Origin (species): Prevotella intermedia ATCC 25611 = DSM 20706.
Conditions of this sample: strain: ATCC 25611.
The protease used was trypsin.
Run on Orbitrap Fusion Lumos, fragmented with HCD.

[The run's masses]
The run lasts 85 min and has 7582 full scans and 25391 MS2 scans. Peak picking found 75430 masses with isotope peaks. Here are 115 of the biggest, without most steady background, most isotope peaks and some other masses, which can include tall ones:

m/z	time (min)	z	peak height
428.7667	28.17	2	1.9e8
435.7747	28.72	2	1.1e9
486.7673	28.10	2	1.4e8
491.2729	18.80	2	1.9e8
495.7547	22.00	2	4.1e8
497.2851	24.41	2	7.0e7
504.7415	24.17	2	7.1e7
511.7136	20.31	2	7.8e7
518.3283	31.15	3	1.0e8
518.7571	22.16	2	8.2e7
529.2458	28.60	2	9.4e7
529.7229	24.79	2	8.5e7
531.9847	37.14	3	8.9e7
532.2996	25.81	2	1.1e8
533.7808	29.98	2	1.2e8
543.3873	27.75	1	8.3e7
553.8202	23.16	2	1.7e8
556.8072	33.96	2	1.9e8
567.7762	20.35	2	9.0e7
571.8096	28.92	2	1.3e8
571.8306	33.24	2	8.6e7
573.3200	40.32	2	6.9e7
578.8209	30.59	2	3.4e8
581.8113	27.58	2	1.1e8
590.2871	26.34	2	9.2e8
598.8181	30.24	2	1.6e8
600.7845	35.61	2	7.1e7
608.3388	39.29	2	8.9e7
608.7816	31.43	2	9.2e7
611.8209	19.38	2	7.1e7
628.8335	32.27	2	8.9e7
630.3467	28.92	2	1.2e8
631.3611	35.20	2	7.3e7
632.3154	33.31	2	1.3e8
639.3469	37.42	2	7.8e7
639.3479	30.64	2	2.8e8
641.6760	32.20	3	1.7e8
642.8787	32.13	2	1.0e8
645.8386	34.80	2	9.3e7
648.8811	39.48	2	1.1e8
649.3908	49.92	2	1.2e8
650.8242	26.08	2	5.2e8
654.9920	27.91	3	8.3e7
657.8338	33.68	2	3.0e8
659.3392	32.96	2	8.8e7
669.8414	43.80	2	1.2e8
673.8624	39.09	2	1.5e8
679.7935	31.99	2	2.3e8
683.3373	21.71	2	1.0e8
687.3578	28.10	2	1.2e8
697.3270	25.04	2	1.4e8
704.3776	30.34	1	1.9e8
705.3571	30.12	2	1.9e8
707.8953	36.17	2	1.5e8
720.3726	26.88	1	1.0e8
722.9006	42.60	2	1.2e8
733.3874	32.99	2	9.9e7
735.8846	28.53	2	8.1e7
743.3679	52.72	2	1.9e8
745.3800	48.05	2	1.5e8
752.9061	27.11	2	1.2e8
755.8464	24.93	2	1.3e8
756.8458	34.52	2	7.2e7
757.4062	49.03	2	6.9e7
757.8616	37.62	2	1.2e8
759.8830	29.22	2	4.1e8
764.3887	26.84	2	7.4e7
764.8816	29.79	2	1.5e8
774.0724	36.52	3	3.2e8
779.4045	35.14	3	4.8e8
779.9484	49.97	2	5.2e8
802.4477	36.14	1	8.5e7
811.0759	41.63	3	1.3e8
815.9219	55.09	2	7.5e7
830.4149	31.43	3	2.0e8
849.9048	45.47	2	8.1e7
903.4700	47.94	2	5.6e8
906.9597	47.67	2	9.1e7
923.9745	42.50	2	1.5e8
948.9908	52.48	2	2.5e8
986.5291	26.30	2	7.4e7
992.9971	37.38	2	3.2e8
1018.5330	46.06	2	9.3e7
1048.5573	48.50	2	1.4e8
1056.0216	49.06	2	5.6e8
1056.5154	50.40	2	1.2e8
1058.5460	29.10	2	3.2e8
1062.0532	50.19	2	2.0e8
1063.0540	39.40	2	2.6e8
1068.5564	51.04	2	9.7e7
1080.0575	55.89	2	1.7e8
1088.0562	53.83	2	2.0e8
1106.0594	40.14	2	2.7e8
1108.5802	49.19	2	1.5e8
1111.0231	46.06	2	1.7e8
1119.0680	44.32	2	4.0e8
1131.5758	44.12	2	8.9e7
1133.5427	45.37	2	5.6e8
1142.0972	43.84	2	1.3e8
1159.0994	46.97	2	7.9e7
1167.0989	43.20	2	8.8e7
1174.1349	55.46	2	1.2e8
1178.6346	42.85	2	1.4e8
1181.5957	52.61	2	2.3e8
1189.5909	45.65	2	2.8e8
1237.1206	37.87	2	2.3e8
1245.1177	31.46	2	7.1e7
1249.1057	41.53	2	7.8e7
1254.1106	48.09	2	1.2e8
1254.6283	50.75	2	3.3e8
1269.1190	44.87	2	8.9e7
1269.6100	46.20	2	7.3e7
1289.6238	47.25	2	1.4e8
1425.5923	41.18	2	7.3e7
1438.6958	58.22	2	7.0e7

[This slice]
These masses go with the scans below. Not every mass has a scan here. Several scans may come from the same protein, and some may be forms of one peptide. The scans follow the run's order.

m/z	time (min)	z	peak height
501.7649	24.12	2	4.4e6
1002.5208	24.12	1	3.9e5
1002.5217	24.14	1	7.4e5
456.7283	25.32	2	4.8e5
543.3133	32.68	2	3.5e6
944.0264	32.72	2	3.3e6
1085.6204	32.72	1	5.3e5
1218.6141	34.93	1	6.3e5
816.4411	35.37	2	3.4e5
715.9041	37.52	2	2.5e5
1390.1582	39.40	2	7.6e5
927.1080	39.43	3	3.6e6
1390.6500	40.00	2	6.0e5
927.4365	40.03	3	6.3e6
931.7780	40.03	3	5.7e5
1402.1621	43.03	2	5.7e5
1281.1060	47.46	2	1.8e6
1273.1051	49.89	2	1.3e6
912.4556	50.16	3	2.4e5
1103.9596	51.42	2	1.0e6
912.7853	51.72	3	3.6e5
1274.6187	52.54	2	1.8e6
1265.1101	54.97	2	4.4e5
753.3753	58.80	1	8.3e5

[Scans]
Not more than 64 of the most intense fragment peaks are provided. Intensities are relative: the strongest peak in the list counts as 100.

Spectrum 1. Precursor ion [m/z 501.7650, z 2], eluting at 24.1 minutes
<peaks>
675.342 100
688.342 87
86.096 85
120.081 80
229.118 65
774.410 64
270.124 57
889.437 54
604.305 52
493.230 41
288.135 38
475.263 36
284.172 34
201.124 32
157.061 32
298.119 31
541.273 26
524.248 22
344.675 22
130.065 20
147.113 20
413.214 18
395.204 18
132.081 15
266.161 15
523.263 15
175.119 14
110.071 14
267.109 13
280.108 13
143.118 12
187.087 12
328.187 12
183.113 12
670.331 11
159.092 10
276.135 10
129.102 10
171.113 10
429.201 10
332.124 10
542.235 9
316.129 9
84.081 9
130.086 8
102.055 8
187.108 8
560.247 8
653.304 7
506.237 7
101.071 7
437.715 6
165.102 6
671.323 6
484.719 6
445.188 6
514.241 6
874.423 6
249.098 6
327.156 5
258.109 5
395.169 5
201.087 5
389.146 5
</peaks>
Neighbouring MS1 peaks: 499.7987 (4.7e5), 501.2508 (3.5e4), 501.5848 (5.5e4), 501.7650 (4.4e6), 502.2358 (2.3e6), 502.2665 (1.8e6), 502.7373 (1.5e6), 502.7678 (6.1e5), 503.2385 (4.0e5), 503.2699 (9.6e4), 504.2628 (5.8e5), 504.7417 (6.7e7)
Peak identities: 675.342 (y6+); 86.096 (imm. L/I); 229.118 (b2+); 774.410 (y7+); 889.437 (y8+); 604.305 (y5+); 475.263 (y4+); 201.124 (a2+); 175.119 (y1+); 328.187 (b3+); 102.055 (imm. E)
Top hit: IDVAESNVR
Posterior probability: 99%
Probably mixed in: EWFQEHK, 2+, precursor 502.24. Ions: 147.113 (y1+); 284.172 (y2+); 316.129 (b2+); 413.214 (y3+); 541.273 (y4+); 688.342 (y5+); 874.423 (y6+)

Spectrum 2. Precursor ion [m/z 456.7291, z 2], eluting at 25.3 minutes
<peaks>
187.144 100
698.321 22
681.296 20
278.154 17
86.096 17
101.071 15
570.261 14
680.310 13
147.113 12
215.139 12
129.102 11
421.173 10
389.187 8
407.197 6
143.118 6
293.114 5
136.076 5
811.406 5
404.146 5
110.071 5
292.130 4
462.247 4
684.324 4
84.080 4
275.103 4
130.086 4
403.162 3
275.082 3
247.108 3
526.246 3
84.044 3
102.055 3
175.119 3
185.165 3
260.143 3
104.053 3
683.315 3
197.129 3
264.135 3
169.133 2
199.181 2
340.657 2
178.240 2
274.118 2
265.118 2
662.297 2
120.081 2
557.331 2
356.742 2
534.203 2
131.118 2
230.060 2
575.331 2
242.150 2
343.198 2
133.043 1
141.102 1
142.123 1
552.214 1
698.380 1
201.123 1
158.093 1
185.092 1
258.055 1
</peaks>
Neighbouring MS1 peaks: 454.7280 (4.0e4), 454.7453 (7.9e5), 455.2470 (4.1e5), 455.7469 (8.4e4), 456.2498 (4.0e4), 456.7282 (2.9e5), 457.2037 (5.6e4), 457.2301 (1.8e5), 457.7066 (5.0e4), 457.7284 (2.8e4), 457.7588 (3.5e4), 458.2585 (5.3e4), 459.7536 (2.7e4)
Peak identities: 187.144 (a2+); 698.321 (y5+); 681.296 (y5-NH3+); 278.154 (y2+); 86.096 (imm. L/I); 101.071 (imm. Q); 570.261 (y4+); 680.310 (y5-H2O+); 147.113 (y1+); 215.139 (b2+); 129.102 (y1-H2O+); 421.173 (int. QYE); 389.187 (y3-H2O+); 407.197 (y3+); 293.114 (int. YE); 136.076 (imm. Y); 811.406 (y6+); 292.130 (int. QY); 84.080 (imm. K-NH3); 275.103 (int. YE-H2O); 130.086 (y1-NH3+); 403.162 (int. QYE-H2O); 84.044 (imm. E-H2O); 102.055 (imm. E); 260.143 (y2-H2O+); 104.053 (imm. M); 197.129 (b2-H2O+); 264.135 (int. QY-CO); 340.657 (y5-H2O++); 265.118 (int. YE-CO); 242.150 (int. LQ); 343.198 (b3+); 552.214 (int. QYEM)
Top hit: TLQYEMK
Posterior probability: 99%

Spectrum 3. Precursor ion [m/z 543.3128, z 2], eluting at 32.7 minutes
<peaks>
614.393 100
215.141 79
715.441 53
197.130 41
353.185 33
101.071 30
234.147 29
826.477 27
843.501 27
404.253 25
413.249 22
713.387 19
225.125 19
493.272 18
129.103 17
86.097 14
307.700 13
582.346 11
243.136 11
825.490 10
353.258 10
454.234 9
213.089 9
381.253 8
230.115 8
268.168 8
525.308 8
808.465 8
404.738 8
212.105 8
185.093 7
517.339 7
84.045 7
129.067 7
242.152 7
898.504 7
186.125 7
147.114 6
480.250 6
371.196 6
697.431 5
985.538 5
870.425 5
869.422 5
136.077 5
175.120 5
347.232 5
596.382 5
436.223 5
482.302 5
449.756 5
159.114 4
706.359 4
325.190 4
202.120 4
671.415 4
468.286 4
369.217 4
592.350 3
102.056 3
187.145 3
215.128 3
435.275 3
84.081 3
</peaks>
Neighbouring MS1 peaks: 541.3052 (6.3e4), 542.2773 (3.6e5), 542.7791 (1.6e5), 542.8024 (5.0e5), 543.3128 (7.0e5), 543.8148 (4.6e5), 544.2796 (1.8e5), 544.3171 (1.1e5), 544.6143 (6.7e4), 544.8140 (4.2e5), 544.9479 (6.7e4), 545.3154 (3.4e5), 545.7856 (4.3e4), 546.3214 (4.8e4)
Peak identities: 614.393 (y6+); 215.141 (a2+); 715.441 (y7+); 353.185 (b3-H2O+); 101.071 (imm. Q); 234.147 (y2+); 826.477 (y8-NH3+); 843.501 (y8+); 404.253 (y4+); 413.249 (y8-H2O++); 225.125 (b2-H2O+); 129.103 (y1-H2O+); 86.097 (imm. L/I); 307.700 (y6++); 243.136 (b2+); 825.490 (y8-H2O+); 454.234 (b4-H2O+); 381.253 (int. PLGI); 230.115 (int. QT); 268.168 (int. PLG); 212.105 (int. QT-H2O); 517.339 (y5+); 84.045 (imm. E-H2O); 242.152 (int. IQ); 147.114 (y1+); 371.196 (b3+); 697.431 (y7-H2O+); 347.232 (y3+); 596.382 (y6-H2O+); 202.120 (int. QT-CO); 468.286 (int. PLGIS); 369.217 (int. TPLG); 102.056 (a1+); 84.081 (imm. K-NH3)
Top hit: EIQTPLGISK
Posterior probability: 99%

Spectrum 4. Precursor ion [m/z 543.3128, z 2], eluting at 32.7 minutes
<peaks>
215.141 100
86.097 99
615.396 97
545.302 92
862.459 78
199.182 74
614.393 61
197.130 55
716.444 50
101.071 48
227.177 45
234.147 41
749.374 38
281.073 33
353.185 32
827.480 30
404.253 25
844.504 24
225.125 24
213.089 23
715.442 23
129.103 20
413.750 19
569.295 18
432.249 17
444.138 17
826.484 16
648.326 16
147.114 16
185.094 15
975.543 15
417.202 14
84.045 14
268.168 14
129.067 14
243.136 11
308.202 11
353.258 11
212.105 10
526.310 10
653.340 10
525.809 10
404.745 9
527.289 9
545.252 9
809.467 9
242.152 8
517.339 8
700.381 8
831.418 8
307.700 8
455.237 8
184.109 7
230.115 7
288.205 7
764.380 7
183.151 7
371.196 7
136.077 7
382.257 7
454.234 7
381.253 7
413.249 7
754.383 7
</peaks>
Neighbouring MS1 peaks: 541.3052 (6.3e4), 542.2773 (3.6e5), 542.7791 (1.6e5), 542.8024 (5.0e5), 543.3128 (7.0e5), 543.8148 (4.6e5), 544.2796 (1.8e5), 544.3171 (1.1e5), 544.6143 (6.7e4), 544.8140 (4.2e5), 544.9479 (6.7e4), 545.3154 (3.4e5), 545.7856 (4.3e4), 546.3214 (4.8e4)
Same precursor as scan 3 and at about the same time. Recurring here: that scan's b3+, y1+, y2+, y4+, y5+, y6+, y6++ and y7+.
Peak identities: 215.141 (a2+); 86.097 (imm. L/I); 614.393 (y6+); 101.071 (imm. Q); 234.147 (y2+); 353.185 (b3-H2O+); 404.253 (y4+); 225.125 (b2-H2O+); 715.442 (y7+); 129.103 (y1-H2O+); 569.295 (b5+); 147.114 (y1+); 84.045 (imm. E-H2O); 268.168 (int. PLG); 243.136 (b2+); 517.339 (y5+); 307.700 (y6++); 371.196 (b3+); 454.234 (b4-H2O+); 381.253 (int. PLGI); 413.249 (y8-H2O++)
Top hit: EIQTPLGISK
Posterior probability: 99%

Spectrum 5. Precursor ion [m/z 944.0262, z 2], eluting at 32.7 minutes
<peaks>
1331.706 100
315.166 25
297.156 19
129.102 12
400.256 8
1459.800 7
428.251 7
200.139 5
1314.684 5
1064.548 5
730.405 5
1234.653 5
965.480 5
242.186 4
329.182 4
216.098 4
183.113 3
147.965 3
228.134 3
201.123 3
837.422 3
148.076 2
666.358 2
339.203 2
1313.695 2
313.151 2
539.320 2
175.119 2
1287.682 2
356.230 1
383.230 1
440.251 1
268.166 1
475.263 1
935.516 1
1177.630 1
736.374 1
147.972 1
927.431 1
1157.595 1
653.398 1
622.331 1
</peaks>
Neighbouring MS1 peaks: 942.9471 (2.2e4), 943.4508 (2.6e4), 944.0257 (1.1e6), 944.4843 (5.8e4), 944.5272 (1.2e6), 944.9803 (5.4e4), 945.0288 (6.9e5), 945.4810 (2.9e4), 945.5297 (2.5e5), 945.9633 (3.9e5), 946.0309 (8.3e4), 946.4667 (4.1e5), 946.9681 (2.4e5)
Peak identities: 1331.706 (y12+); 315.166 (b3+); 297.156 (b3-H2O+); 400.256 (a4+); 1459.800 (y13+); 428.251 (b4+); 200.139 (int. NL-CO); 1314.684 (y12-NH3+); 1064.548 (y9+); 730.405 (y13++); 1234.653 (y11+); 965.480 (y8+); 242.186 (int. LK); 329.182 (int. TNL); 216.098 (int. TN); 183.113 (b2-H2O+); 228.134 (int. NL); 201.123 (b2+); 837.422 (y7+); 666.358 (y12++); 1313.695 (y12-H2O+); 539.320 (b5-NH3+); 175.119 (y1+); 356.230 (int. NLK); 268.166 (int. PGL); 475.263 (y4+); 935.516 (prec-NH3++); 1177.630 (y10+); 736.374 (y6+); 653.398 (b6+); 622.331 (y5+)
Top hit: VTNLKPGLVQTNFSNVR
Posterior probability: 99%

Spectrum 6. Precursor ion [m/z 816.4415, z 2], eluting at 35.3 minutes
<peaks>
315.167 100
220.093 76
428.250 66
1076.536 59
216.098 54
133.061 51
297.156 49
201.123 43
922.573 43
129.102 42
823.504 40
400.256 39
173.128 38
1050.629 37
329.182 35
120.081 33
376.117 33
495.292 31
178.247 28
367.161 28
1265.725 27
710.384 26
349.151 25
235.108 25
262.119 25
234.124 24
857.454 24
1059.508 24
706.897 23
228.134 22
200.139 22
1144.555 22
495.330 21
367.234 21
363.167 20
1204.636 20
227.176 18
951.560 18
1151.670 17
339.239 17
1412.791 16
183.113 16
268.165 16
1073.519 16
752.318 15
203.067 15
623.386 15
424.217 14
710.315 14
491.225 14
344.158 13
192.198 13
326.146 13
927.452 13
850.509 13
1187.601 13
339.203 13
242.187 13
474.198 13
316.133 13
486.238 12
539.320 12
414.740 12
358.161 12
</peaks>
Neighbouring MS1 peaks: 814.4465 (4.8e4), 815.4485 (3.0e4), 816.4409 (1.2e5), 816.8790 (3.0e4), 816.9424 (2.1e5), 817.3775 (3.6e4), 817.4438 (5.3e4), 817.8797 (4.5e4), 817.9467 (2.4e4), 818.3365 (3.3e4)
Against scan 5, the neutral mass is about 255.17 Da lighter. The peaks in common include that scan's b2+, b3+ and b4+. Shifted by that mass: that scan's y4+ to 220.093 (y2+ here), y5+ to 367.161 (y3+ here), y8+ to 710.315 (y6+ here), y12+ to 1076.536 (y10+ here), y13+ to 1204.636 (y11+ here).
Peak identities: 315.167 (b3+); 220.093 (y2+); 428.250 (b4+); 1076.536 (y10+); 216.098 (int. TN); 133.061 (y1+); 297.156 (b3-H2O+); 201.123 (b2+); 922.573 (b9+); 823.504 (b8+); 400.256 (a4+); 173.128 (a2+); 1050.629 (b10+); 329.182 (int. TNL); 120.081 (imm. F); 495.292 (int. PGLVQ); 367.161 (y3+); 1265.725 (b12+); 349.151 (y3-H2O+); 235.108 (int. FS); 262.119 (int. NF); 234.124 (int. NF-CO); 1059.508 (y10-NH3+); 706.897 (b13++); 228.134 (int. NL); 200.139 (int. NL-CO); 367.234 (int. PGLV); 363.167 (int. TNF); 1204.636 (y11+); 1151.670 (b11+); 339.239 (int. LKP); 1412.791 (b13+); 183.113 (b2-H2O+); 268.165 (int. PGL); 203.067 (y2-NH3+); 710.315 (y6+); 491.225 (int. QTNF); 344.158 (int. QTN); 326.146 (int. QTN-H2O); 1187.601 (y11-NH3+); 242.187 (int. LK); 539.320 (b5-NH3+)
Top hit: VTNLKPGLVQTNFSN
Posterior probability: 99%

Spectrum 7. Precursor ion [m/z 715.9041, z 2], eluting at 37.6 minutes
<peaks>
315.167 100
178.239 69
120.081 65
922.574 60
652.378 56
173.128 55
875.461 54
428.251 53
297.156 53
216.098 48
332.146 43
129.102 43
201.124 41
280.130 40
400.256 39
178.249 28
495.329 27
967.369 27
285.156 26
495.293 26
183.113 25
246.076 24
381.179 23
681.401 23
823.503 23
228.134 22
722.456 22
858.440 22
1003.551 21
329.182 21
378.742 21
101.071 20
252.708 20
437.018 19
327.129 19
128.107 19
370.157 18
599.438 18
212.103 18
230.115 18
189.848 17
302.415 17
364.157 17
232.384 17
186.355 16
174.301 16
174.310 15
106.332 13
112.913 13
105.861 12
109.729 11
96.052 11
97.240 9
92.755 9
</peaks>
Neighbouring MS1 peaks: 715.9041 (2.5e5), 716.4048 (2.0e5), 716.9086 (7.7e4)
Relative to scan 6, the neutral mass is about 201.07 Da lighter. Recurring here: scan 6's b2+, b3+, b4+, b8+ and b9+. Moved by the same mass: scan 6's y10+ to 875.461 (y8+ here), y11+ to 1003.551 (y9+ here).
Peak identities: 315.167 (b3+); 120.081 (imm. F); 922.574 (b9+); 173.128 (a2+); 875.461 (y8+); 428.251 (b4+); 297.156 (b3-H2O+); 216.098 (int. TN); 201.124 (b2+); 280.130 (y2+); 400.256 (a4+); 495.293 (int. PGLVQ); 183.113 (b2-H2O+); 381.179 (y3+); 823.503 (b8+); 228.134 (int. NL); 858.440 (y8-NH3+); 1003.551 (y9+); 329.182 (int. TNL); 101.071 (imm. Q); 212.103 (int. QT-H2O); 230.115 (int. QT)
Top hit: VTNLKPGLVQTNF
Posterior probability: 99%

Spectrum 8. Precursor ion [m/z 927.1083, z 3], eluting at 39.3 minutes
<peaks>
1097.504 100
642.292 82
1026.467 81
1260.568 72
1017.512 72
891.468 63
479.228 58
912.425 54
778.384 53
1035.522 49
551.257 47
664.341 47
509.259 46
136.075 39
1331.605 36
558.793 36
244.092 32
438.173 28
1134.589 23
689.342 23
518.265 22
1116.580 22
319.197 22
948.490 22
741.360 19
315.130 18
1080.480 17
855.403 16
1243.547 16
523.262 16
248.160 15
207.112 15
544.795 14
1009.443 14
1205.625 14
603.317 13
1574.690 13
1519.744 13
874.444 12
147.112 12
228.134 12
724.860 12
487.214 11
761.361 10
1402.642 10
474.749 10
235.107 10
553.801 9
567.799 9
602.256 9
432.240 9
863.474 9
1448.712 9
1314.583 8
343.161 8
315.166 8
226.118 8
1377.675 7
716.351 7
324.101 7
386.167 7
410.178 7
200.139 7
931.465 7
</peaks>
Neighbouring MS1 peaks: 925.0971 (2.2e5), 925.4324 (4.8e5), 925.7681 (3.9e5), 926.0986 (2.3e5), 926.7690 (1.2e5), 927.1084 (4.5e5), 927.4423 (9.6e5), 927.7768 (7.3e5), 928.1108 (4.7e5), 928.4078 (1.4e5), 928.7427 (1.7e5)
Peak identities: 1097.504 (y10+); 642.292 (y5+); 1026.467 (y9+); 1260.568 (y11+); 1017.512 (b10-H2O+); 891.468 (b8+); 479.228 (y4+); 912.425 (y8+); 778.384 (b7+); 1035.522 (b10+); 551.257 (b5+); 664.341 (b6+); 509.259 (b10-H2O++); 136.075 (imm. Y); 1331.605 (y12+); 558.793 (b11-H2O++); 244.092 (b2+); 438.173 (b4+); 1134.589 (b11+); 689.342 (b14++); 518.265 (b10++); 1116.580 (b11-H2O+); 319.197 (y3+); 948.490 (b9+); 741.360 (y6+); 315.130 (int. AGDA); 1080.480 (y10-NH3+); 855.403 (y7+); 1243.547 (y11-NH3+); 523.262 (a5+); 248.160 (y2+); 207.112 (int. AY-CO); 1009.443 (y9-NH3+); 1205.625 (b12+); 603.317 (b12++); 1574.690 (y15+); 1519.744 (b16+); 874.444 (b8-NH3+); 147.112 (y1+); 228.134 (int. IN); 724.860 (b15++); 761.361 (b7-NH3+); 1402.642 (y13+); 474.749 (b9++); 235.107 (int. AY); 567.799 (b11++); 863.474 (a8+); 1448.712 (b15+); 1314.583 (y12-NH3+); 343.161 (int. VAGD); 315.166 (int. GSVA); 1377.675 (b14+); 716.351 (b15-NH3++); 324.101 (int. YC[+57.0215]); 410.178 (a4+); 200.139 (int. IN-CO); 931.465 (b9-NH3+)
Top hit: NEGHIINIGSVAGDAAYANGNVYC[+57.0215]ATK
Posterior probability: 99%

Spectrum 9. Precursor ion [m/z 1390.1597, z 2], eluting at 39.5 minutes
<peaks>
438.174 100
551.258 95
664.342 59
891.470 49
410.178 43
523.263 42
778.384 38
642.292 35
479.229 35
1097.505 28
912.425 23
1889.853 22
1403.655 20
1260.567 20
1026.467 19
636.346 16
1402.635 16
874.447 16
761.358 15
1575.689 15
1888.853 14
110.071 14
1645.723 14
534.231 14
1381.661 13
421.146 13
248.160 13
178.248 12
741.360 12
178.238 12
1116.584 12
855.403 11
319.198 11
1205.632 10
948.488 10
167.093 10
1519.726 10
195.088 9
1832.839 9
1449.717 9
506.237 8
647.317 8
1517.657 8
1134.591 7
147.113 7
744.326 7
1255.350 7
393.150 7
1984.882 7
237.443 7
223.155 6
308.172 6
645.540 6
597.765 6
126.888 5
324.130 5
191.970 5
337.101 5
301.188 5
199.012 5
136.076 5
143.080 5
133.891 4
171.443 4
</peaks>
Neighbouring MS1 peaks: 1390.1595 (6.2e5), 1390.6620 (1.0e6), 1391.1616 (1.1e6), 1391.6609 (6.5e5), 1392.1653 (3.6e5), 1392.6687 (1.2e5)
The same neutral mass as scan 8, in a different charge state and at about the same time. Shared peaks include that scan's y5+, y6+, y7+, y8+, y9+, y10+, y11+ and y13+.
Peak identities: 438.174 (b4+); 551.258 (b5+); 664.342 (b6+); 891.470 (b8+); 410.178 (a4+); 523.263 (a5+); 778.384 (b7+); 642.292 (y5+); 479.229 (y4+); 1097.505 (y10+); 912.425 (y8+); 1889.853 (y19+ M+1); 1260.567 (y11+); 1026.467 (y9+); 636.346 (a6+); 1402.635 (y13+); 874.447 (b8-NH3+); 761.358 (b7-NH3+); 1888.853 (y19+); 110.071 (imm. H); 1645.723 (y16+); 534.231 (b5-NH3+); 421.146 (b4-NH3+); 248.160 (y2+); 741.360 (y6+); 1116.584 (b11-H2O+); 855.403 (y7+); 319.198 (y3+); 1205.632 (b12+); 948.488 (b9+); 167.093 (int. GH-CO); 195.088 (int. GH); 647.317 (b6-NH3+); 1517.657 (y14+); 1134.591 (b11+); 147.113 (y1+); 308.172 (int. GHI); 324.130 (int. EGH); 301.188 (y3-H2O+); 136.076 (imm. Y); 143.080 (int. AA)
Top hit: NEGHIINIGSVAGDAAYANGNVYC[+57.0215]ATK
Posterior probability: 99%

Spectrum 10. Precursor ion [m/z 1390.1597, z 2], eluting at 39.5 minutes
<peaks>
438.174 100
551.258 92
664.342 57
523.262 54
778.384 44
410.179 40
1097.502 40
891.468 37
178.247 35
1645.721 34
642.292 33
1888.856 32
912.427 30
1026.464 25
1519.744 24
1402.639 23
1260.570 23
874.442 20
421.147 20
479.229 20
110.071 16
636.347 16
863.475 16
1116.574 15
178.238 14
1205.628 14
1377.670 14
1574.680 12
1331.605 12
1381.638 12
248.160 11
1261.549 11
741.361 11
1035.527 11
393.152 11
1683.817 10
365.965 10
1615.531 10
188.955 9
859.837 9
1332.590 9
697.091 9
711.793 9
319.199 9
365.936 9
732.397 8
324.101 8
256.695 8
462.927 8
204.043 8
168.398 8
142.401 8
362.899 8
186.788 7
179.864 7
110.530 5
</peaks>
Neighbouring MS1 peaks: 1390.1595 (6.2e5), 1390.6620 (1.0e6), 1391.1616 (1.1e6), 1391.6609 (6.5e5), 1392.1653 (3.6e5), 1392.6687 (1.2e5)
Same precursor as scan 9 and at about the same time. Shared peaks include scan 9's y6+, y8+, y9+, y10+, y11+, y13+, y16+ and y19+.
Peak identities: 438.174 (b4+); 551.258 (b5+); 664.342 (b6+); 523.262 (a5+); 778.384 (b7+); 410.179 (a4+); 1097.502 (y10+); 891.468 (b8+); 1645.721 (y16+); 642.292 (y5+); 1888.856 (y19+); 912.427 (y8+); 1026.464 (y9+); 1519.744 (b16+); 1402.639 (y13+); 1260.570 (y11+); 874.442 (b8-NH3+); 421.147 (b4-NH3+); 479.229 (y4+); 110.071 (imm. H); 636.347 (a6+); 863.475 (a8+); 1116.574 (b11-H2O+); 1205.628 (b12+); 1377.670 (b14+); 1574.680 (y15+); 1331.605 (y12+); 1381.638 (prec-NH3++); 248.160 (y2+); 741.361 (y6+); 1035.527 (b10+); 319.199 (y3+); 324.101 (int. YC[+57.0215])
Top hit: NEGHIINIGSVAGDAAYANGNVYC[+57.0215]ATK
Posterior probability: 99%

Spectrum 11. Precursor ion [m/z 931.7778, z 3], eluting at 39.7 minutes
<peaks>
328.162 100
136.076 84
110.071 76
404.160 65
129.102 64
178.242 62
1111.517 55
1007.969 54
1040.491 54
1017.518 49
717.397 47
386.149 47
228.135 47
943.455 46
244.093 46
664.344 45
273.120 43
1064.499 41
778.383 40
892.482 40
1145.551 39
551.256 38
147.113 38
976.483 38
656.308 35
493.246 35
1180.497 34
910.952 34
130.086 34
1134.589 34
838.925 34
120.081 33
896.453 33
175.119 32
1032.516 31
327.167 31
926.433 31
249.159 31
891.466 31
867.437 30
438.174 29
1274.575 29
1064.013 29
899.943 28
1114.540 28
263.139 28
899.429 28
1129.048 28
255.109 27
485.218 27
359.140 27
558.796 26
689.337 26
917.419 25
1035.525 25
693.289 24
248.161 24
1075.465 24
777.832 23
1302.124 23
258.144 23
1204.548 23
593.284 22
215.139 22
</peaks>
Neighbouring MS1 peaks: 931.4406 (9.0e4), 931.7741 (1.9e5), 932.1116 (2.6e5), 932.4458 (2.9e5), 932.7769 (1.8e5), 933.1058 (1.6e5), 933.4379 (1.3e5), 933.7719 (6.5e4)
Against scan 9, the neutral mass is about 14.01 Da heavier. Recurring here: that scan's b4+, b5+, b6+, b7+, b8+, b11+, y1+ and y2+. Shifted by that mass: scan 9's y4+ to 493.246, y5+ to 656.308, y8+ to 926.433, y9+ to 1040.491, y10+ to 1111.517.
Peak identities: 136.076 (imm. Y); 110.071 (imm. H); 129.102 (y1-H2O+); 1111.517 (y10+); 1040.491 (y9+); 1017.518 (b10-H2O+); 228.135 (int. VAG); 244.093 (b2+); 664.344 (b6+); 273.120 (a3+); 778.383 (b7+); 551.256 (b5+); 147.113 (y1+); 656.308 (y5+); 493.246 (y4+); 130.086 (y1-NH3+); 1134.589 (b11+); 926.433 (y8+); 891.466 (b8+); 438.174 (b4+); 1274.575 (y11+); 558.796 (b11-H2O++); 689.337 (b14++); 1035.525 (b10+); 248.161 (y2+); 258.144 (int. IGS)
Top hit: NEGHIINIGSVAGDAAYANGNVYC[+71.0371]ATK
Posterior probability: 75%

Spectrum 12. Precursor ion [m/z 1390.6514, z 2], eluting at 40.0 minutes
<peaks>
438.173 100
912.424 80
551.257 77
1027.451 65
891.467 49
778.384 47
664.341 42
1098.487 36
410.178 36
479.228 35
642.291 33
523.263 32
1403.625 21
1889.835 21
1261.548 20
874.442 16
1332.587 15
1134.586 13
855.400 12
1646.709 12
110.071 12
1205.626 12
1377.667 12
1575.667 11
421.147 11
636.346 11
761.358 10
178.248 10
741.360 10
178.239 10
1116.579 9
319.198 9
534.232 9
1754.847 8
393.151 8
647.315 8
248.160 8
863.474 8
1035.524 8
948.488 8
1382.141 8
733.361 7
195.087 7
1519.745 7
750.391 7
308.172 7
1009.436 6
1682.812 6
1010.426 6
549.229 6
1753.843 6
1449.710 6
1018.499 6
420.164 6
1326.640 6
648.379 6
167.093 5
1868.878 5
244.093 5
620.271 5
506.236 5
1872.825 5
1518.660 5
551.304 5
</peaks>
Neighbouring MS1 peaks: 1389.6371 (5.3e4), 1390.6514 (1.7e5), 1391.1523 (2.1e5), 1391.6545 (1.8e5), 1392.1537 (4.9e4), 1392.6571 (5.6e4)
Against scan 9, the neutral mass is about 0.98 Da heavier. The peaks in common include that scan's b12+, y2+, y3+, y4+, y5+, y6+, y7+ and y8+. Shifted by that mass: scan 9's y9+ to 1027.451, y10+ to 1098.487, y11+ to 1261.548, y13+ to 1403.625, y14+ to 1518.660.
Peak identities: 438.173 (b4+); 912.424 (y8+); 551.257 (b5+); 1027.451 (y9+); 891.467 (b8+); 778.384 (b7+); 664.341 (b6+); 1098.487 (y10+); 410.178 (a4+); 479.228 (y4+); 642.291 (y5+); 523.263 (a5+); 1403.625 (y13+); 1889.835 (y19+); 1261.548 (y11+); 874.442 (b8-NH3+); 1332.587 (y12+); 1134.586 (b11+); 855.400 (y7+); 1646.709 (y16+); 110.071 (imm. H); 1205.626 (b12+); 1377.667 (b14+); 1575.667 (y15+); 421.147 (b4-NH3+); 636.346 (a6+); 761.358 (b7-NH3+); 741.360 (y6+); 1116.579 (b11-H2O+); 319.198 (y3+); 534.232 (b5-NH3+); 1754.847 (b18+ M+1); 647.315 (b6-NH3+); 248.160 (y2+); 863.474 (a8+); 1035.524 (b10+); 948.488 (b9+); 1382.141 (prec-NH3++); 195.087 (int. GH); 1519.745 (b16+); 750.391 (a7+); 308.172 (int. GHI); 1009.436 (y9-H2O+); 1682.812 (b17+); 1010.426 (y9-NH3+); 1753.843 (b18+); 1018.499 (b10-NH3+); 420.164 (b4-H2O+); 167.093 (int. GH-CO); 1868.878 (b19+); 244.093 (b2+); 1518.660 (y14+)
Top hit: NEGHIINIGSVAGDAAYAN[+0.9840]GNVYC[+57.0215]ATK
Posterior probability: 99%

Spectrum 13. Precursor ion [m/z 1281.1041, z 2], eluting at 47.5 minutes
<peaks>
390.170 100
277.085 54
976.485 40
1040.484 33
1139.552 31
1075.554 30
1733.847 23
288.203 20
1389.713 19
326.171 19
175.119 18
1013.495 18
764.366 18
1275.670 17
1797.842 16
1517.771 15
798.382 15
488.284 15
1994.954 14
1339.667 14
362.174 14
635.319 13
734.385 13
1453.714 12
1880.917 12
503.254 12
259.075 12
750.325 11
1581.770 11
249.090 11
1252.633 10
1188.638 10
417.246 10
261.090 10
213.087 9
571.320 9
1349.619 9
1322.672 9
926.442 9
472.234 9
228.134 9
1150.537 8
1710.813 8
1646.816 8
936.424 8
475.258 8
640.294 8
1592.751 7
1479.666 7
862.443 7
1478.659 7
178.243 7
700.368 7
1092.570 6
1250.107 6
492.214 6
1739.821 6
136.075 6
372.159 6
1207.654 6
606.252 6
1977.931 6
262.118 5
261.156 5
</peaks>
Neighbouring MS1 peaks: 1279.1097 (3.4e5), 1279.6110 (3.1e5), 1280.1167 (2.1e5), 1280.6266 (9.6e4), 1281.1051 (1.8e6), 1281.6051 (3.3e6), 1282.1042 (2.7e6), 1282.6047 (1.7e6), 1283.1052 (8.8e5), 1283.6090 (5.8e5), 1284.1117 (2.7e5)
Peak identities: 390.170 (b3+); 277.085 (b2+); 976.485 (y8-CH4SO+); 1040.484 (y8+); 1139.552 (y9+); 1075.554 (y9-CH4SO+); 1733.847 (y15-CH4SO+); 288.203 (y2+); 1389.713 (y12-CH4SO+); 326.171 (b3-CH4SO+); 175.119 (y1+); 764.366 (b6+); 1275.670 (y11-CH4SO+); 1797.842 (y15+); 1517.771 (y13-CH4SO+); 798.382 (y6+); 488.284 (y4+); 1994.954 (y17-CH4SO+); 1339.667 (y11+); 362.174 (a3+); 635.319 (y5+); 734.385 (y6-CH4SO+); 1453.714 (y12+); 1880.917 (y16-CH4SO+); 503.254 (b4+); 259.075 (b2-H2O+); 1581.770 (y13+); 249.090 (a2+); 1252.633 (y10+); 1188.638 (y10-CH4SO+); 417.246 (y3+); 213.087 (b2-CH4SO+); 571.320 (y5-CH4SO+); 926.442 (y7+); 228.134 (int. IN); 1710.813 (y14+); 1646.816 (y14-CH4SO+); 475.258 (a4+); 862.443 (y7-CH4SO+); 700.368 (b6-CH4SO+); 136.075 (imm. Y); 372.159 (b3-H2O+); 262.118 (int. NF)
Top hit: M[+15.9949]EIINFSEQNSIVNQYM[+15.9949]AEIR
Posterior probability: 99%

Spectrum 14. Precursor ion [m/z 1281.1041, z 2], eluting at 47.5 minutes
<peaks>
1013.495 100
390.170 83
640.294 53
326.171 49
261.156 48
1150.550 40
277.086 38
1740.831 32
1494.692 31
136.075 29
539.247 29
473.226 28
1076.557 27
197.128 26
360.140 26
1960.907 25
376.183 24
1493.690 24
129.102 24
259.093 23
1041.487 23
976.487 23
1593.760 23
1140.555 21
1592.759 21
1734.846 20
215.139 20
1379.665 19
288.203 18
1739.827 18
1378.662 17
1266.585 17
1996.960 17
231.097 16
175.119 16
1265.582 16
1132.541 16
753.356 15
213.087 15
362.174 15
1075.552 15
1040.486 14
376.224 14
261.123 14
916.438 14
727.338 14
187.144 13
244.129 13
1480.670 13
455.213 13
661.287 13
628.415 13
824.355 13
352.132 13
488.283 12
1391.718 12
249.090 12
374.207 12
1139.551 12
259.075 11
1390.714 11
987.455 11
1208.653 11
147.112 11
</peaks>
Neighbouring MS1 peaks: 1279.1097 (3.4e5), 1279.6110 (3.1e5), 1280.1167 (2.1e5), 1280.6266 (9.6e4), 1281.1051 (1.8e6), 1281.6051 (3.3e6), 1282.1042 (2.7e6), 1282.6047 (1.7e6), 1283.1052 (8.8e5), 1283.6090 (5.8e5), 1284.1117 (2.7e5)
Same precursor as scan 13 and at about the same time. Shared peaks include that scan's b2+, b3+, y1+, y2+, y4+, y8+ and y9+.
Peak identities: 390.170 (b3+); 326.171 (b3-CH4SO+); 277.086 (b2+); 136.075 (imm. Y); 976.487 (y8-CH4SO+); 288.203 (y2+); 175.119 (y1+); 213.087 (b2-CH4SO+); 362.174 (a3+); 1075.552 (y9-CH4SO+); 1040.486 (y8+); 916.438 (b8-CH4SO+); 488.283 (y4+); 249.090 (a2+); 1139.551 (y9+); 259.075 (b2-H2O+)
Top hit: M[+15.9949]EIINFSEQNSIVNQYM[+15.9949]AEIR
Posterior probability: 90%

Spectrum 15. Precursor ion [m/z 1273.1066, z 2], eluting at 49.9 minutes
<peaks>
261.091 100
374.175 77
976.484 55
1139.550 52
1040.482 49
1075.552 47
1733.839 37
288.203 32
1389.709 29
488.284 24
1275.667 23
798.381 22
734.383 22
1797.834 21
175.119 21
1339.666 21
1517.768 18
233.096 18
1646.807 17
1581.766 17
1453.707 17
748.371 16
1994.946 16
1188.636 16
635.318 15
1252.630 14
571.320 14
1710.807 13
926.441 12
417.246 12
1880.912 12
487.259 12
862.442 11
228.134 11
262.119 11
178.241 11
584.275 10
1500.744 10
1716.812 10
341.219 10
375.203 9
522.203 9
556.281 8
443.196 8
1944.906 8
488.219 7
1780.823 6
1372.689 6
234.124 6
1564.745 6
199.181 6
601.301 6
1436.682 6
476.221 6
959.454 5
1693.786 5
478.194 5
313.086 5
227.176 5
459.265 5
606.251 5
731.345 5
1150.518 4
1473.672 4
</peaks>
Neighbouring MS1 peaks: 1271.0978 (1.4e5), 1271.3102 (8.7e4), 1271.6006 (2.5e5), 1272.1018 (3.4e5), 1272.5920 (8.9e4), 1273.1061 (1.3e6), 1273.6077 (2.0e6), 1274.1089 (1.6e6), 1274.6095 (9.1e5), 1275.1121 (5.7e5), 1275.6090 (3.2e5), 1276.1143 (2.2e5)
Against scan 13, this peptide measures about 15.99 Da lighter. Shared peaks include scan 13's y8+, y9+, y10+, y11+, y12+, y13+, y14+ and y15+. Shifted by that mass: scan 13's b2+ to 261.091, b3+ to 374.175, b4+ to 487.259, b6+ to 748.371.
Peak identities: 261.091 (b2+); 374.175 (b3+); 976.484 (y8-CH4SO+); 1139.550 (y9+); 1040.482 (y8+); 1075.552 (y9-CH4SO+); 1733.839 (y15-CH4SO+); 288.203 (y2+); 1389.709 (y12-CH4SO+); 488.284 (y4+); 1275.667 (y11-CH4SO+); 798.381 (y6+); 734.383 (y6-CH4SO+); 1797.834 (y15+); 175.119 (y1+); 1339.666 (y11+); 1517.768 (y13-CH4SO+); 233.096 (a2+); 1646.807 (y14-CH4SO+); 1581.766 (y13+); 1453.707 (y12+); 748.371 (b6+); 1994.946 (y17-CH4SO+); 1188.636 (y10-CH4SO+); 635.318 (y5+); 1252.630 (y10+); 571.320 (y5-CH4SO+); 1710.807 (y14+); 926.441 (y7+); 417.246 (y3+); 1880.912 (y16-CH4SO+); 487.259 (b4+); 862.442 (y7-CH4SO+); 228.134 (int. IN); 262.119 (int. NF); 584.275 (b5-NH3+); 341.219 (int. IIN); 375.203 (int. INF); 1944.906 (y16+); 1780.823 (y15-NH3+); 234.124 (int. NF-CO); 1564.745 (y13-NH3+); 199.181 (int. II-CO); 601.301 (b5+); 1436.682 (y12-NH3+); 1693.786 (y14-NH3+); 478.194 (int. NFSE); 227.176 (int. II); 459.265 (a4+); 731.345 (b6-NH3+)
Top hit: MEIINFSEQNSIVNQYM[+15.9949]AEIR
Posterior probability: 99%

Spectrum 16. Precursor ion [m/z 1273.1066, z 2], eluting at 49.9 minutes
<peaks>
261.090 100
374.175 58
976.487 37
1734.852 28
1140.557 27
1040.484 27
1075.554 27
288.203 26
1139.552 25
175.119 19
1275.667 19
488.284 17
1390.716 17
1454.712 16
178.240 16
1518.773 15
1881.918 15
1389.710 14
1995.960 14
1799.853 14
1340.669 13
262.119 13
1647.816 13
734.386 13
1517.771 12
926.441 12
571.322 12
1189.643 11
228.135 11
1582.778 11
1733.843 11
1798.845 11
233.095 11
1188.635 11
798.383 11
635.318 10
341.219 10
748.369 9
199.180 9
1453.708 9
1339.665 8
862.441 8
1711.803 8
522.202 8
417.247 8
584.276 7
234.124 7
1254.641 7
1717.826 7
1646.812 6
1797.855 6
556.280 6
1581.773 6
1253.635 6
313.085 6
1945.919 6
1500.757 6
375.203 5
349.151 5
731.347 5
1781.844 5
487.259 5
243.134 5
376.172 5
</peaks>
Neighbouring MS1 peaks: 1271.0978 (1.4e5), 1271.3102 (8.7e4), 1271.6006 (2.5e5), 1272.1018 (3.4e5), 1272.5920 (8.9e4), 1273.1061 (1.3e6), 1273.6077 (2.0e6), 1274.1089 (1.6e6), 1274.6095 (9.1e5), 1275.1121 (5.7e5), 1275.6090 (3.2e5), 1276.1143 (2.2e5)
Same precursor as scan 15 and at about the same time. The peaks in common include scan 15's y6+, y7+, y8+, y9+, y11+, y12+, y13+ and y15+.
Peak identities: 261.090 (b2+); 374.175 (b3+); 976.487 (y8-CH4SO+); 1140.557 (y9+ M+1); 1040.484 (y8+); 1075.554 (y9-CH4SO+); 288.203 (y2+); 1139.552 (y9+); 175.119 (y1+); 1275.667 (y11-CH4SO+); 488.284 (y4+); 1390.716 (y12-CH4SO+ M+1); 1518.773 (y13-CH4SO+ M+1); 1389.710 (y12-CH4SO+); 1799.853 (y15+ M+2); 1340.669 (y11+ M+1); 262.119 (int. NF); 734.386 (y6-CH4SO+); 1517.771 (y13-CH4SO+); 926.441 (y7+); 571.322 (y5-CH4SO+); 1189.643 (y10-CH4SO+ M+1); 228.135 (int. IN); 1582.778 (y13+ M+1); 1733.843 (y15-CH4SO+); 1798.845 (y15+ M+1); 233.095 (a2+); 1188.635 (y10-CH4SO+); 798.383 (y6+); 635.318 (y5+); 341.219 (int. IIN); 748.369 (b6+); 1453.708 (y12+); 1339.665 (y11+); 862.441 (y7-CH4SO+); 417.247 (y3+); 584.276 (b5-NH3+); 234.124 (int. NF-CO); 1646.812 (y14-CH4SO+); 1797.855 (y15+); 1581.773 (y13+); 375.203 (int. INF); 349.151 (int. NFS); 731.347 (b6-NH3+); 487.259 (b4+); 243.134 (int. EI)
Top hit: MEIINFSEQNSIVNQYM[+15.9949]AEIR
Posterior probability: 99%

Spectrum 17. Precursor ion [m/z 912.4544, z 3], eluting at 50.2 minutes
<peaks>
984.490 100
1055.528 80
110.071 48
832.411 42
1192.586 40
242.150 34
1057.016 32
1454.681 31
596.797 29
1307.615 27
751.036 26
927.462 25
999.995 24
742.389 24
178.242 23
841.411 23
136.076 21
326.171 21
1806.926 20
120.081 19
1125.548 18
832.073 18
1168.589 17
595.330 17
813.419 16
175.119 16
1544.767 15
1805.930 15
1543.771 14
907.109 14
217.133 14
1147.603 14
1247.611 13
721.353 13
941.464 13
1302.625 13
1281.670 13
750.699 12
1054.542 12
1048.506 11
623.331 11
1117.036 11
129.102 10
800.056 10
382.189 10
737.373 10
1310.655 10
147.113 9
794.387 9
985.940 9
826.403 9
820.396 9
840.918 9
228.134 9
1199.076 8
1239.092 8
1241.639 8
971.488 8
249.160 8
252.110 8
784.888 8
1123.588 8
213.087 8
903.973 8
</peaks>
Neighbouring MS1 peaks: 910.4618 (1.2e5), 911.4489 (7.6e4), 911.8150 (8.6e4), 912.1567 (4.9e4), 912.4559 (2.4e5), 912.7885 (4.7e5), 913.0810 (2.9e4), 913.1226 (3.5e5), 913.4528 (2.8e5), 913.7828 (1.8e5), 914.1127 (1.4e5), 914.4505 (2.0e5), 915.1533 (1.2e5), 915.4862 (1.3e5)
Peak identities: 984.490 (y9+); 1055.528 (y10+); 110.071 (imm. H); 832.411 (b15-NH3++); 1192.586 (y11+); 242.150 (b3+); 1057.016 (y19++); 1454.681 (y13+); 596.797 (y11++); 1307.615 (y12+); 927.462 (y8+); 999.995 (y18++); 742.389 (y6+); 841.411 (y15++); 136.076 (imm. Y); 120.081 (imm. F); 1125.548 (y20++); 832.073 (y22+++); 1168.589 (b11+); 813.419 (y7+); 175.119 (y1+); 1544.767 (b14+ M+1); 1543.771 (b14+); 1247.611 (y22++); 941.464 (b9+); 1281.670 (b12+); 1054.542 (b10+); 1048.506 (y19-NH3++); 623.331 (b6+); 1117.036 (y20-NH3++); 382.189 (int. PFH); 737.373 (b7+); 794.387 (b8+); 840.918 (b15++); 228.134 (int. LN); 1199.076 (y21++); 1239.092 (y22-NH3++); 971.488 (y17++); 252.110 (int. HN)
Top hit: AGLPFHNGFLNIFDHAGNAFVSAYR
Posterior probability: 99%

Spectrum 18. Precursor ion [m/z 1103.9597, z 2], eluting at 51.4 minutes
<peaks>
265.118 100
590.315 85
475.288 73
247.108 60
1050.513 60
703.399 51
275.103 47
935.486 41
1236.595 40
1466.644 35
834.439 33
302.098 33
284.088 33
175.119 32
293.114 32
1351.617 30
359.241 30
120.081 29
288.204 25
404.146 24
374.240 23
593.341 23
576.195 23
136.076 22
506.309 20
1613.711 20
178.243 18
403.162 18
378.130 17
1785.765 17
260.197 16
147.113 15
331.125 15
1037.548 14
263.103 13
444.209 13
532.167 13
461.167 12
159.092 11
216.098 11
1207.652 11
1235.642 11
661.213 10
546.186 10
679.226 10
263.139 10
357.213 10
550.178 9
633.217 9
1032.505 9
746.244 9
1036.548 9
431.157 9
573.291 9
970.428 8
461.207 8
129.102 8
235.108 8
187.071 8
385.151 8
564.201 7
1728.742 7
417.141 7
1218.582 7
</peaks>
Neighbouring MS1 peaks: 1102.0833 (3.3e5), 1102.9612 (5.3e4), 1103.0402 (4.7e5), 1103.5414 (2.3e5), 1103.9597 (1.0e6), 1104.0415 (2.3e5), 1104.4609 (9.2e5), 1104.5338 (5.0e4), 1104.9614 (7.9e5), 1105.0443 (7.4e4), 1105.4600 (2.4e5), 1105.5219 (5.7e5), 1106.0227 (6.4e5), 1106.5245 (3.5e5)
Peak identities: 265.118 (a2+); 590.315 (y5+); 475.288 (y4+); 1050.513 (y9+); 703.399 (y6+); 275.103 (b2-H2O+); 935.486 (y8+); 1236.595 (y10+); 1466.644 (y12+); 834.439 (y7+); 302.098 (int. EGD); 284.088 (int. EGD-H2O); 293.114 (b2+); 1351.617 (y11+); 120.081 (imm. F); 404.146 (b3-H2O+); 374.240 (y3+); 576.195 (b5-H2O+); 136.076 (imm. Y); 1613.711 (y13+); 403.162 (int. WDT); 378.130 (int. DFD); 1785.765 (y15+); 260.197 (y2+); 147.113 (y1+); 331.125 (int. DTN); 263.103 (int. DF); 444.209 (int. IDTN); 532.167 (int. DDWD); 461.167 (b4-H2O+); 159.092 (imm. W); 216.098 (int. TN); 357.213 (y3-NH3+); 1032.505 (y9-H2O+); 573.291 (y5-NH3+); 461.207 (int. DTMI); 129.102 (y1-H2O+); 235.108 (int. DF-CO); 187.071 (int. EG); 385.151 (int. WDT-H2O); 1728.742 (y14+); 417.141 (int. DDW); 1218.582 (y10-H2O+)
Top hit: EYEGDFDDWDTMIDTNIK
Posterior probability: 99%

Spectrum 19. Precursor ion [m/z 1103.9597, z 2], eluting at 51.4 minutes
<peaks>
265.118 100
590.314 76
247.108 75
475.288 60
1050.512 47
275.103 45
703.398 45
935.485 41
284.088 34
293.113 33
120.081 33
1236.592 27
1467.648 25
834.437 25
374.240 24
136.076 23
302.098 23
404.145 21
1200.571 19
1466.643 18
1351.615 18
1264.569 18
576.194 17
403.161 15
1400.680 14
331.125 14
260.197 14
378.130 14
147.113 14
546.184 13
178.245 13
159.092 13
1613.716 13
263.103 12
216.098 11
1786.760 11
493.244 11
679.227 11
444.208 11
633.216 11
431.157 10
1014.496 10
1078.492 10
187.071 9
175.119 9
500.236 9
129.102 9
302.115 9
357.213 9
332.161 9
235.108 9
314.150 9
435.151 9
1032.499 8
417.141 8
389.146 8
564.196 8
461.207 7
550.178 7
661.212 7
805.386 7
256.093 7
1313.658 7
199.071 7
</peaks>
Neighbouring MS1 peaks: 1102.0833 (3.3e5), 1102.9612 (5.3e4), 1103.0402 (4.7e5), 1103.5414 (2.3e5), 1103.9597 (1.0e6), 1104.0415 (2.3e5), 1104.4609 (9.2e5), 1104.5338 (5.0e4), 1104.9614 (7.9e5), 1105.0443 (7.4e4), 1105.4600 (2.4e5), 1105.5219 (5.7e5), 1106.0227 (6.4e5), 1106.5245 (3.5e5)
Same precursor as scan 18 and at about the same time. The peaks in common include scan 18's y6+, y7+, y8+, y9+, y10+, y11+, y12+ and y13+.
Peak identities: 265.118 (a2+); 590.314 (y5+); 475.288 (y4+); 1050.512 (y9+); 275.103 (b2-H2O+); 703.398 (y6+); 935.485 (y8+); 284.088 (int. EGD-H2O); 293.113 (b2+); 120.081 (imm. F); 1236.592 (y10+); 1467.648 (y12+ M+1); 834.437 (y7+); 374.240 (y3+); 136.076 (imm. Y); 302.098 (int. EGD); 404.145 (b3-H2O+); 1466.643 (y12+); 1351.615 (y11+); 576.194 (b5-H2O+); 403.161 (int. WDT); 331.125 (int. DTN); 260.197 (y2+); 378.130 (int. DFD); 147.113 (y1+); 159.092 (imm. W); 1613.716 (y13+); 263.103 (int. DF); 216.098 (int. TN); 444.208 (int. IDTN); 187.071 (int. EG); 129.102 (y1-H2O+); 302.115 (int. DW); 357.213 (y3-NH3+); 235.108 (int. DF-CO); 435.151 (int. GDFD); 1032.499 (y9-H2O+); 417.141 (int. DDW); 461.207 (int. DTMI)
Top hit: EYEGDFDDWDTMIDTNIK
Posterior probability: 99%

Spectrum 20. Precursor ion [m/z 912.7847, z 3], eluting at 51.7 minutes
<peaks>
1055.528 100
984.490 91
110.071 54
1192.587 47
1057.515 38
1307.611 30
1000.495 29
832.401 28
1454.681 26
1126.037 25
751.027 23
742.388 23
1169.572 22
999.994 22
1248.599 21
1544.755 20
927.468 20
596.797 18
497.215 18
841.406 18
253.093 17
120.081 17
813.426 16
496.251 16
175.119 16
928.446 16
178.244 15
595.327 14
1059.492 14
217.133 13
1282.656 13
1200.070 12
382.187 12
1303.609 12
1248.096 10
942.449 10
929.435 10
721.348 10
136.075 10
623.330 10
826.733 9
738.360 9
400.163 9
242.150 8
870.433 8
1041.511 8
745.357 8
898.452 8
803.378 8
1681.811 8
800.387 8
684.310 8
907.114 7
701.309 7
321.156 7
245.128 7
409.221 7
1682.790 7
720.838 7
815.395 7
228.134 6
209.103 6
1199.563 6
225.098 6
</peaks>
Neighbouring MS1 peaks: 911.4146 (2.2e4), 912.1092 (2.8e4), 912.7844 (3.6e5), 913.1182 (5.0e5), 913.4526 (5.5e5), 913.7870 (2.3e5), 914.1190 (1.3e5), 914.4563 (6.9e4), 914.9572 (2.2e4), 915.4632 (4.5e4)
Relative to scan 17, the neutral mass is about 0.99 Da heavier. The peaks in common include that scan's y7+, y8+, y9+, y11+, y11++, y12+, y13+ and y18++. Moved by the same mass: scan 17's b7+ to 738.360, b9+ to 942.449, b10+ to 1055.528, b11+ to 1169.572, b12+ to 1282.656.
Peak identities: 1055.528 (b10+); 984.490 (y9+); 110.071 (imm. H); 1192.587 (y11+); 1057.515 (y19++); 1307.611 (y12+); 1000.495 (y18++ M+1); 832.401 (b15-H2O++); 1454.681 (y13+); 1126.037 (y20++); 742.388 (y6+); 1169.572 (b11+); 999.994 (y18++); 1248.599 (y22++ M+1); 1544.755 (b14+); 927.468 (y8+); 596.797 (y11++); 497.215 (int. PFHN[+0.9840]); 841.406 (b15++); 253.093 (int. HN[+0.9840]); 120.081 (imm. F); 813.426 (y7+); 496.251 (y4+); 175.119 (y1+); 217.133 (int. PF-CO); 1282.656 (b12+); 1200.070 (y21++ M+1); 382.187 (int. PFH); 1248.096 (y22++); 942.449 (b9+); 136.075 (imm. Y); 623.330 (b6+); 738.360 (b7+); 400.163 (int. FHN[+0.9840]); 242.150 (b3+); 1681.811 (b15+); 907.114 (prec-NH3+++); 701.309 (int. PFHN[+0.9840]GF); 321.156 (y2-NH3+); 245.128 (int. PF); 409.221 (y3+); 228.134 (int. LN); 209.103 (int. HA); 1199.563 (y21++); 225.098 (int. HN[+0.9840]-CO)
Top hit: AGLPFHN[+0.9840]GFLNIFDHAGNAFVSAYR
Posterior probability: 98%

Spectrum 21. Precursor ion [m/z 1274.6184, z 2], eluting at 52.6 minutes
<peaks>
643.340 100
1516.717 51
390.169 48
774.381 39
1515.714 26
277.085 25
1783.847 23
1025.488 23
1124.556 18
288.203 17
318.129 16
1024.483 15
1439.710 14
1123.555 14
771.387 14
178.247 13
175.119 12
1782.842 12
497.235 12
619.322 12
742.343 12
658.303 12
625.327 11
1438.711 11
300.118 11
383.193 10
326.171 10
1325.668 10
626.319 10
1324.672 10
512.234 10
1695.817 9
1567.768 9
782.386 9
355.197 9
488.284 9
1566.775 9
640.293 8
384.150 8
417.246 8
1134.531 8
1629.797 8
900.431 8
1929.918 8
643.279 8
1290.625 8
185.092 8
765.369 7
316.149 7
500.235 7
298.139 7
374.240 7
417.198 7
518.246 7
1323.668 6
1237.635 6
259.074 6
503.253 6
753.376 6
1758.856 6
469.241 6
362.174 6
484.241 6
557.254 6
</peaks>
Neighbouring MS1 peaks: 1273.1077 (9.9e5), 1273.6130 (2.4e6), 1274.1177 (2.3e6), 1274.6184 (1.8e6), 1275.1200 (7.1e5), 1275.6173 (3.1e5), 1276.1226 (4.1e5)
Peak identities: 390.169 (b3+); 277.085 (b2+); 1783.847 (y15+ M+1); 1025.488 (y8+ M+1); 1124.556 (y9+ M+1); 288.203 (y2+); 1024.483 (y8+); 1439.710 (y12+ M+1); 1123.555 (y9+); 175.119 (y1+); 1782.842 (y15+); 619.322 (y5+); 1438.711 (y12+); 326.171 (b3-CH4SO+); 1325.668 (y11+ M+2); 1324.672 (y11+ M+1); 1695.817 (y14+); 1567.768 (y13+ M+1); 782.386 (y6+); 488.284 (y4+); 1566.775 (y13+); 417.246 (y3+); 1929.918 (y16+); 765.369 (y6-NH3+); 316.149 (int. N[+0.9840]SI); 298.139 (int. N[+0.9840]SI-H2O); 1323.668 (y11+); 259.074 (b2-H2O+); 503.253 (b4+); 362.174 (a3+)
Top hit: M[+15.9949]EIINFSEQN[+0.9840]SIVNQYMAEIR selected as M+2
Posterior probability: 80%
Alternative assignments: M[+15.9949]EIINFSEQNSIVN[+0.9840]QYMAEIR selected as M+2 (5%)

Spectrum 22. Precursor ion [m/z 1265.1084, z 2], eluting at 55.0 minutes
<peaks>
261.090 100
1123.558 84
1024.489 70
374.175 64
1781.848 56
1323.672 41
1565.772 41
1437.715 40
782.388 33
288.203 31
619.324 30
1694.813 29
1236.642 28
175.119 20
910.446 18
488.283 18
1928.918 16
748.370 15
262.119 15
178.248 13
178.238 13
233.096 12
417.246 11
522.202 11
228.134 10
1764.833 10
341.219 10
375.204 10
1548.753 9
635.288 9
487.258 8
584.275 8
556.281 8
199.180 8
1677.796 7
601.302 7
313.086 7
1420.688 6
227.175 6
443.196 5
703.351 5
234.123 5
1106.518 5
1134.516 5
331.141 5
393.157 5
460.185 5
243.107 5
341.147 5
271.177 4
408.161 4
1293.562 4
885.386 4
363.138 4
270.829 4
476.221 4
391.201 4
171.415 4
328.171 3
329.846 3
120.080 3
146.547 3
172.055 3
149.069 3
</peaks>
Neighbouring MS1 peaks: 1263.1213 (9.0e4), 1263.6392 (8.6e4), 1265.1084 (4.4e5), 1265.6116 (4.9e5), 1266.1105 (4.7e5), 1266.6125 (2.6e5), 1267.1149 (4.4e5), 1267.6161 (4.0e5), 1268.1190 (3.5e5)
Against scan 15, the neutral mass is about 16.00 Da lighter. Shared peaks include that scan's b3+, b4+, b5+, b6+, y1+, y2+, y3+ and y4+. Moved by the same mass: that scan's y5+ to 619.324, y6+ to 782.388, y7+ to 910.446, y8+ to 1024.489, y9+ to 1123.558.
Peak identities: 261.090 (b2+); 1123.558 (y9+); 1024.489 (y8+); 374.175 (b3+); 1781.848 (y15+); 1323.672 (y11+); 1565.772 (y13+); 1437.715 (y12+); 782.388 (y6+); 288.203 (y2+); 619.324 (y5+); 1694.813 (y14+); 1236.642 (y10+); 175.119 (y1+); 910.446 (y7+); 488.283 (y4+); 1928.918 (y16+); 748.370 (b6+); 262.119 (int. NF); 233.096 (a2+); 417.246 (y3+); 228.134 (int. IN); 1764.833 (y15-NH3+); 341.219 (int. IIN); 375.204 (int. INF); 1548.753 (y13-NH3+); 487.258 (b4+); 584.275 (b5-NH3+); 199.180 (int. II-CO); 1677.796 (y14-NH3+); 601.302 (b5+); 1420.688 (y12-NH3+); 227.175 (int. II); 234.123 (int. NF-CO); 243.107 (int. QN); 271.177 (y2-NH3+); 120.080 (imm. F)
Top hit: MEIINFSEQNSIVNQYMAEIR
Posterior probability: 99%

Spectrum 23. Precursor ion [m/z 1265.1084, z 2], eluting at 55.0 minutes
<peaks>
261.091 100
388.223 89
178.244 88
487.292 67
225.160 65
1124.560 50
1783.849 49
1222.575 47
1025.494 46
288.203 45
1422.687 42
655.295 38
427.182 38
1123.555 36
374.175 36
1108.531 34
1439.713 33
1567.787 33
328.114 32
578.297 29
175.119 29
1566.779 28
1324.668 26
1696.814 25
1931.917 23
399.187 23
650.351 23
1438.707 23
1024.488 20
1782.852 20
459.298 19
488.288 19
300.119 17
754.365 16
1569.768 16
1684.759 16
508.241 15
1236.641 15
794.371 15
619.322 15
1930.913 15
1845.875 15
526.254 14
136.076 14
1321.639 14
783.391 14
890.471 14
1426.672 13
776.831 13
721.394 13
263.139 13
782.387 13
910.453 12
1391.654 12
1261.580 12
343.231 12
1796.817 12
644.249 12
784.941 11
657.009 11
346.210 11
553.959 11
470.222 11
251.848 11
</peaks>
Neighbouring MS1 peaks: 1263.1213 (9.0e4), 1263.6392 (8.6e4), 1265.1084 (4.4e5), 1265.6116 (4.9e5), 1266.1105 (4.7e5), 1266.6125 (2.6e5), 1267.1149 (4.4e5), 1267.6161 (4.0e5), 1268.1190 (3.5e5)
Same precursor as scan 22 and at about the same time. Recurring here: that scan's y2+, y4+, y5+, y6+, y7+, y8+, y9+ and y10+.
Peak identities: 261.091 (b2+); 1124.560 (y9+ M+1); 288.203 (y2+); 1123.555 (y9+); 374.175 (b3+); 175.119 (y1+); 1024.488 (y8+); 488.288 (y4+); 1236.641 (y10+); 619.322 (y5+); 136.076 (imm. Y); 783.391 (y13++); 782.387 (y6+); 910.453 (y7+)
Top hit: MEIINFSEQNSIVNQYMAEIR
Posterior probability: 99%

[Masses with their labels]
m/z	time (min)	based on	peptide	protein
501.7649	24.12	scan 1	IDVAESNVR	NAD(P)-dependent oxidoreductase (A0A2D3LA46)
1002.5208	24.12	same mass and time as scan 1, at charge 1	IDVAESNVR	NAD(P)-dependent oxidoreductase (A0A2D3LA46)
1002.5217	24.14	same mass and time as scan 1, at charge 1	IDVAESNVR	NAD(P)-dependent oxidoreductase (A0A2D3LA46)
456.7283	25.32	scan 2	TLQYEMK	Uracil phosphoribosyltransferase (A0A0H5B2J0)
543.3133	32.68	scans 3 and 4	EIQTPLGISK	Uracil phosphoribosyltransferase (A0A0H5B2J0)
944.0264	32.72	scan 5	VTNLKPGLVQTNFSNVR	NAD(P)-dependent oxidoreductase (A0A2D3LA46)
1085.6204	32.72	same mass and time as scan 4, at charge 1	EIQTPLGISK	Uracil phosphoribosyltransferase (A0A0H5B2J0)
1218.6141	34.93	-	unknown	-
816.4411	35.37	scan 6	VTNLKPGLVQTNFSN	NAD(P)-dependent oxidoreductase (A0A2D3LA46)
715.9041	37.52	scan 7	VTNLKPGLVQTNF	NAD(P)-dependent oxidoreductase (A0A2D3LA46)
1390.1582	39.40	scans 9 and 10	NEGHIINIGSVAGDAAYANGNVYC[+57.0215]ATK	NAD(P)-dependent oxidoreductase (A0A2D3LA46)
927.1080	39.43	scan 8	NEGHIINIGSVAGDAAYANGNVYC[+57.0215]ATK	NAD(P)-dependent oxidoreductase (A0A2D3LA46)
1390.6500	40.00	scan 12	NEGHIINIGSVAGDAAYAN[+0.9840]GNVYC[+57.0215]ATK	NAD(P)-dependent oxidoreductase (A0A2D3LA46)
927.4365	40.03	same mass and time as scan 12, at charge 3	NEGHIINIGSVAGDAAYAN[+0.9840]GNVYC[+57.0215]ATK	NAD(P)-dependent oxidoreductase (A0A2D3LA46)
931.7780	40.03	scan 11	NEGHIINIGSVAGDAAYANGNVYC[+71.0371]ATK (uncertain)	NAD(P)-dependent oxidoreductase (A0A2D3LA46), if the peptide is right
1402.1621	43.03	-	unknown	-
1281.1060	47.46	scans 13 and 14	M[+15.9949]EIINFSEQNSIVNQYM[+15.9949]AEIR	Uracil phosphoribosyltransferase (A0A0H5B2J0)
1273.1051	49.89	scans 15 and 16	MEIINFSEQNSIVNQYM[+15.9949]AEIR	Uracil phosphoribosyltransferase (A0A0H5B2J0)
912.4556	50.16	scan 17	AGLPFHNGFLNIFDHAGNAFVSAYR	Uracil phosphoribosyltransferase (A0A0H5B2J0)
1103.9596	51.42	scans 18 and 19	EYEGDFDDWDTMIDTNIK	NAD(P)-dependent oxidoreductase (A0A2D3LA46)
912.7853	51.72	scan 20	AGLPFHN[+0.9840]GFLNIFDHAGNAFVSAYR	Uracil phosphoribosyltransferase (A0A0H5B2J0)
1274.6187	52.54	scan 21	M[+15.9949]EIINFSEQN[+0.9840]SIVNQYMAEIR selected as M+2 (uncertain)	Uracil phosphoribosyltransferase (A0A0H5B2J0)
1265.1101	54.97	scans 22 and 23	MEIINFSEQNSIVNQYMAEIR	Uracil phosphoribosyltransferase (A0A0H5B2J0)
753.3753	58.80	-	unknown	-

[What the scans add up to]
- Scans 1, 5, 6, 7, 8, 9, 10, 12, 18 and 19: 6 peptides of NAD(P)-dependent oxidoreductase (CTM62_11975, A0A2D3LA46). These scans cover residues 97-114, 131-157 and 169-194 of its 252 residues. Scan 11 may belong here too.
- Scans 2, 3, 4, 13, 14, 15, 16, 17, 20, 21, 22 and 23: 4 peptides of Uracil phosphoribosyltransferase (CLI71_04605, A0A0H5B2J0). These scans cover residues 1-21, 50-66 and 82-106 of its 219 residues.